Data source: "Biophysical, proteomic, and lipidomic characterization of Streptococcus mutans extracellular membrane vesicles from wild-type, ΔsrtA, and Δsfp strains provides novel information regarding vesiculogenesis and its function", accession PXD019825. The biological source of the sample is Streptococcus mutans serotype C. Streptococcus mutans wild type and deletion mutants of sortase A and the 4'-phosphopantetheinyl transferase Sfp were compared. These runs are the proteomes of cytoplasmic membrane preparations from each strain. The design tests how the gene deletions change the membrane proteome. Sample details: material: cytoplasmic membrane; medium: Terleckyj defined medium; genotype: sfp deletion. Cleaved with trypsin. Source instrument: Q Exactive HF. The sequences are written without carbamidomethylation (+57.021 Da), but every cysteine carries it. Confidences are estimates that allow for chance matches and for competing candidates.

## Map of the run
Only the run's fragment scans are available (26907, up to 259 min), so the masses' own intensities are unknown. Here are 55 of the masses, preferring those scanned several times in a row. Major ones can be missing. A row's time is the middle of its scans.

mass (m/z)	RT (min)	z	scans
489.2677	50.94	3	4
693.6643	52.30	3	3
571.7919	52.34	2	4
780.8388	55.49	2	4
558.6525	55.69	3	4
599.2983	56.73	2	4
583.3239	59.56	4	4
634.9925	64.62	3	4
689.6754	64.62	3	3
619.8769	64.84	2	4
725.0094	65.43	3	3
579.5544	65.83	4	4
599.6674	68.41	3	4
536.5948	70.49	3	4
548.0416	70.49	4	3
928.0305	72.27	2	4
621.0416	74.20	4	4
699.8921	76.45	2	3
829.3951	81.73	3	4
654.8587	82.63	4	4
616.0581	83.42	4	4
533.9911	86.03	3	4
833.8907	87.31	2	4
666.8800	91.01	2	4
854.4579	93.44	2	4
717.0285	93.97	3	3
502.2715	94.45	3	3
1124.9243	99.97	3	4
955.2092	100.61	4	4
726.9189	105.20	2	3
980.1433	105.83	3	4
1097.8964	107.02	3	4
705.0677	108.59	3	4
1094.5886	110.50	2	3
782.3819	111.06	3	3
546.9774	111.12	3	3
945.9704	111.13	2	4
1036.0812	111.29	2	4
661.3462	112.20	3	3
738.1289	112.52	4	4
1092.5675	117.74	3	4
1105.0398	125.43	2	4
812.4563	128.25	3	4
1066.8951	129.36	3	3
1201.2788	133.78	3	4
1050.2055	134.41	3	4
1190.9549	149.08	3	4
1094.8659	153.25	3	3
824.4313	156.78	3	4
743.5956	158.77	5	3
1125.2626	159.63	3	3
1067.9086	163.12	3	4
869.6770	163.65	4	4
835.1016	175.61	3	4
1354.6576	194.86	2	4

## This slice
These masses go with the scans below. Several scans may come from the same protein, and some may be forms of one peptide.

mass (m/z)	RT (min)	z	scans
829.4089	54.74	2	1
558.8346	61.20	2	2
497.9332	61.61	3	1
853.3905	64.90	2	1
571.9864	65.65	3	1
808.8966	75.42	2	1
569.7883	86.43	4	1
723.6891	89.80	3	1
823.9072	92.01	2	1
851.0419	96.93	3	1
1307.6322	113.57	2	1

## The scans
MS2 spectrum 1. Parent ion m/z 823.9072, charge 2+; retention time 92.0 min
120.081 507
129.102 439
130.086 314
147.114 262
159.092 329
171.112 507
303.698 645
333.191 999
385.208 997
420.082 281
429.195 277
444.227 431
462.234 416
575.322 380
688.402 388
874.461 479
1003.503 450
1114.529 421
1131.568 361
Candidate: LGVDMQEGEIIEWK (prob. 99%)
Marked peaks:
ion	m/z
y1-H2O+	129.102
y1-NH3+	130.086
y1+	147.114
Imm-W	159.092
b2+	171.112
y2+	333.191
b4+	385.208
int EGEI	429.195
y3-H2O+	444.227
y3+	462.234
y4+	575.322
y5+	688.402
y7+	874.461
y8+	1003.503
y9+	1131.568

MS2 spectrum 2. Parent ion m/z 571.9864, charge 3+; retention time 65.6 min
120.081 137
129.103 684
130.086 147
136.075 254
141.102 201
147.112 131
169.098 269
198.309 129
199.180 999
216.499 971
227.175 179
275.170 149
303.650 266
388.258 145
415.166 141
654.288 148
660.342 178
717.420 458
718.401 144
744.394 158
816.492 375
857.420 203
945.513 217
Candidate: IIPAMDKEVSLELQK (prob. 99%)
Marked peaks:
ion	m/z
y1-H2O+	129.103
y1-NH3+	130.086
int PA-CO	141.102
y1+	147.112
int PA	169.098
a2+	199.180
b2+	227.175
y2+	275.170
y3+	388.258
int PAMD	415.166
y11++	660.342
y6+	717.420
y13++	744.394
y7+	816.492
y8+	945.513

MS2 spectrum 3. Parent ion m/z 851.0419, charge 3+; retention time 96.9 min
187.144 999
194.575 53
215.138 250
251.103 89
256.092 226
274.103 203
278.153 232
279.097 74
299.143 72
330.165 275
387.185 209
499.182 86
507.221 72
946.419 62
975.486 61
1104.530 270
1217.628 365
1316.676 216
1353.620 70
Candidate: TLDYYGVEEEYKDYYLNDMK (prob. 90%)
Marked peaks:
ion	m/z
a2+	187.144
b2+	215.138
int DY-CO	251.103
y2+	278.153
int DY	279.097
b3+	330.165
int DYYG	499.182
y4+	507.221
y7+	946.419

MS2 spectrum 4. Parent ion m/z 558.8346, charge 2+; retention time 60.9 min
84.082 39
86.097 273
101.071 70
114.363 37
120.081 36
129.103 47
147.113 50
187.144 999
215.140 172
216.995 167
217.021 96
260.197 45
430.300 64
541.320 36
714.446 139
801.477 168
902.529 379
Candidate: TLTSGVQGLLK (prob. 99%)
Marked peaks:
ion	m/z
Imm-K-NH3	84.082
Imm-L/I	86.097
Imm-Q	101.071
y1-H2O+	129.103
y1+	147.113
a2+	187.144
b2+	215.140
y2+	260.197
y4+	430.300
y7+	714.446
y8+	801.477
y9+	902.529

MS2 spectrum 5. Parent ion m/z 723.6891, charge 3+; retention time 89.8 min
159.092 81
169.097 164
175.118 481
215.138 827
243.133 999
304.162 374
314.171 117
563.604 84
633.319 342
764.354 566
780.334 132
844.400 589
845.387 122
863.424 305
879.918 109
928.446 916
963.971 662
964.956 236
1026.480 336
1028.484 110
Candidate: unidentified

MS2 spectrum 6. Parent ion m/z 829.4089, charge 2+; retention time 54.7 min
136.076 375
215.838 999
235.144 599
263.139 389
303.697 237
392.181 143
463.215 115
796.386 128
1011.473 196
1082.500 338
Candidate: YVEAIANTGSFSEAAK (prob. 90%)
Marked peaks:
ion	m/z
Imm-Y	136.076
a2+	235.144
b2+	263.139
b3+	392.181
b4+	463.215
y8+	796.386
y10+	1011.473
y11+	1082.500

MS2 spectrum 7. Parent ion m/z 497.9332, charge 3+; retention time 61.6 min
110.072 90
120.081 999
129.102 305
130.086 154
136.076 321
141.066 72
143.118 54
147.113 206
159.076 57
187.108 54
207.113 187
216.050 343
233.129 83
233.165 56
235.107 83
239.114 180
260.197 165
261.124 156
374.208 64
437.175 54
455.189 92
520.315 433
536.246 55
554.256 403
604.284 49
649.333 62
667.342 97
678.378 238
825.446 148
Candidate: THSEVLFSAPYLK (prob. 99%)
Marked peaks:
ion	m/z
Imm-H	110.072
Imm-F	120.081
y1-H2O+	129.102
y1-NH3+	130.086
Imm-Y	136.076
int SA-H2O	141.066
y1+	147.113
int SA	159.076
int FS-CO	207.113
int PY-CO	233.129
int FS	235.107
b2+	239.114
y2+	260.197
int PY	261.124
int PYL	374.208
b4-H2O+	437.175
b4+	455.189
y4+	520.315
b5-H2O+	536.246
b5+	554.256
b6-H2O+	649.333
b6+	667.342
y6+	678.378
y7+	825.446

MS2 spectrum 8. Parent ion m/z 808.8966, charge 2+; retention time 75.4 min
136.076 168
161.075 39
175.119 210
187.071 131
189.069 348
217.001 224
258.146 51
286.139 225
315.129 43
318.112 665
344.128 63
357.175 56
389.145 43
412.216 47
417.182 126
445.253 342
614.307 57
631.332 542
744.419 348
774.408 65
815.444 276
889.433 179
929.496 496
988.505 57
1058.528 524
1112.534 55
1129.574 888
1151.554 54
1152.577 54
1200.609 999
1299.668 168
Candidate: MGEVAAENAIWGNVR (prob. 99%)
Marked peaks:
ion	m/z
a2+	161.075
y1+	175.119
int GE	187.071
b2+	189.069
int GEV	286.139
int AEN	315.129
b3+	318.112
int GEVA	357.175
b4+	417.182
y4+	445.253
y5-NH3+	614.307
y5+	631.332
y6+	744.419
y7+	815.444
y8+	929.496
y9+	1058.528
y10-NH3+	1112.534
y10+	1129.574
y11+	1200.609
y12+	1299.668

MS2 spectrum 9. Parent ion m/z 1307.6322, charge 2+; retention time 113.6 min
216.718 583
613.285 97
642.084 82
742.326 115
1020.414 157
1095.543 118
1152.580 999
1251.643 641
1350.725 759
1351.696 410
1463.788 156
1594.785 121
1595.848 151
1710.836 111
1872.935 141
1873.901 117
Candidate: TPLADDEYDMIVVGGGPAGYYAAIR (prob. 90%)
Marked peaks:
ion	m/z
b6+	613.285
b7+	742.326
b9+	1020.414
y11+	1095.543
y12+	1152.580
y13+	1251.643
y14+	1350.725
y15+	1463.788
y18+	1872.935

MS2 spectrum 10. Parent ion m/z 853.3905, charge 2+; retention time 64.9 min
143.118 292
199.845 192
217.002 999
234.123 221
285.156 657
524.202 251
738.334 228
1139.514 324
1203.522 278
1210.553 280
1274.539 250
Candidate: GINFASTNYTIDM[Oxidation]DK (prob. 90%)
Marked peaks:
ion	m/z
a2+	143.118
b3+	285.156
y4+	524.202
y6+	738.334
y10-CH4SO+	1139.514
y10+	1203.522
y11-CH4SO+	1210.553

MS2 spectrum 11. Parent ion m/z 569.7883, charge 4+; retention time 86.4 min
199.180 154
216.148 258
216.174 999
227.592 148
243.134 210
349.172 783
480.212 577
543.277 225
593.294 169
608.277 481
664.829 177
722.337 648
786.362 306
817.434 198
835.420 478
Candidate: KQEGDEVKEGDILLEIMSDK (prob. 90%)
Marked peaks:
ion	m/z
int LE	243.134
y3+	349.172
y4+	480.212
y5+	593.294
b11++	608.277
y6+	722.337
b7+	786.362
y7+	835.420

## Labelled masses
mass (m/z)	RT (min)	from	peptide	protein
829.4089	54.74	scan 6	YVEAIANTGSFSEAAK	LysR family transcriptional regulator (A0AAX1K4E1)
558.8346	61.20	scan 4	TLTSGVQGLLK	adhD
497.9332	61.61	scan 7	THSEVLFSAPYLK	Tellurite resistance protein (Q8DSW3)
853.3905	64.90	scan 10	GINFASTNYTIDM[Oxidation]DK	adhD
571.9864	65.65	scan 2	IIPAMDKEVSLELQK	adhD
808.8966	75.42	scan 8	MGEVAAENAIWGNVR	adhD
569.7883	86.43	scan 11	KQEGDEVKEGDILLEIMSDK	adhD
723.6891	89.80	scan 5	unknown	-
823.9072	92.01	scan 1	LGVDMQEGEIIEWK	adhD
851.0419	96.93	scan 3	TLDYYGVEEEYKDYYLNDMK	Alpha/beta superfamily hydrolase (Q8DTK0)
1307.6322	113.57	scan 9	TPLADDEYDMIVVGGGPAGYYAAIR	adhD

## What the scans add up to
- Scans 1, 2, 4, 8, 9, 10 and 11: 7 peptides of Dihydrolipoyl dehydrogenase (adhD, Q8DWD4). These scans cover residues 10-43, 118-142, 190-204, 215-225, 325-339 and 436-450 of its 581 residues.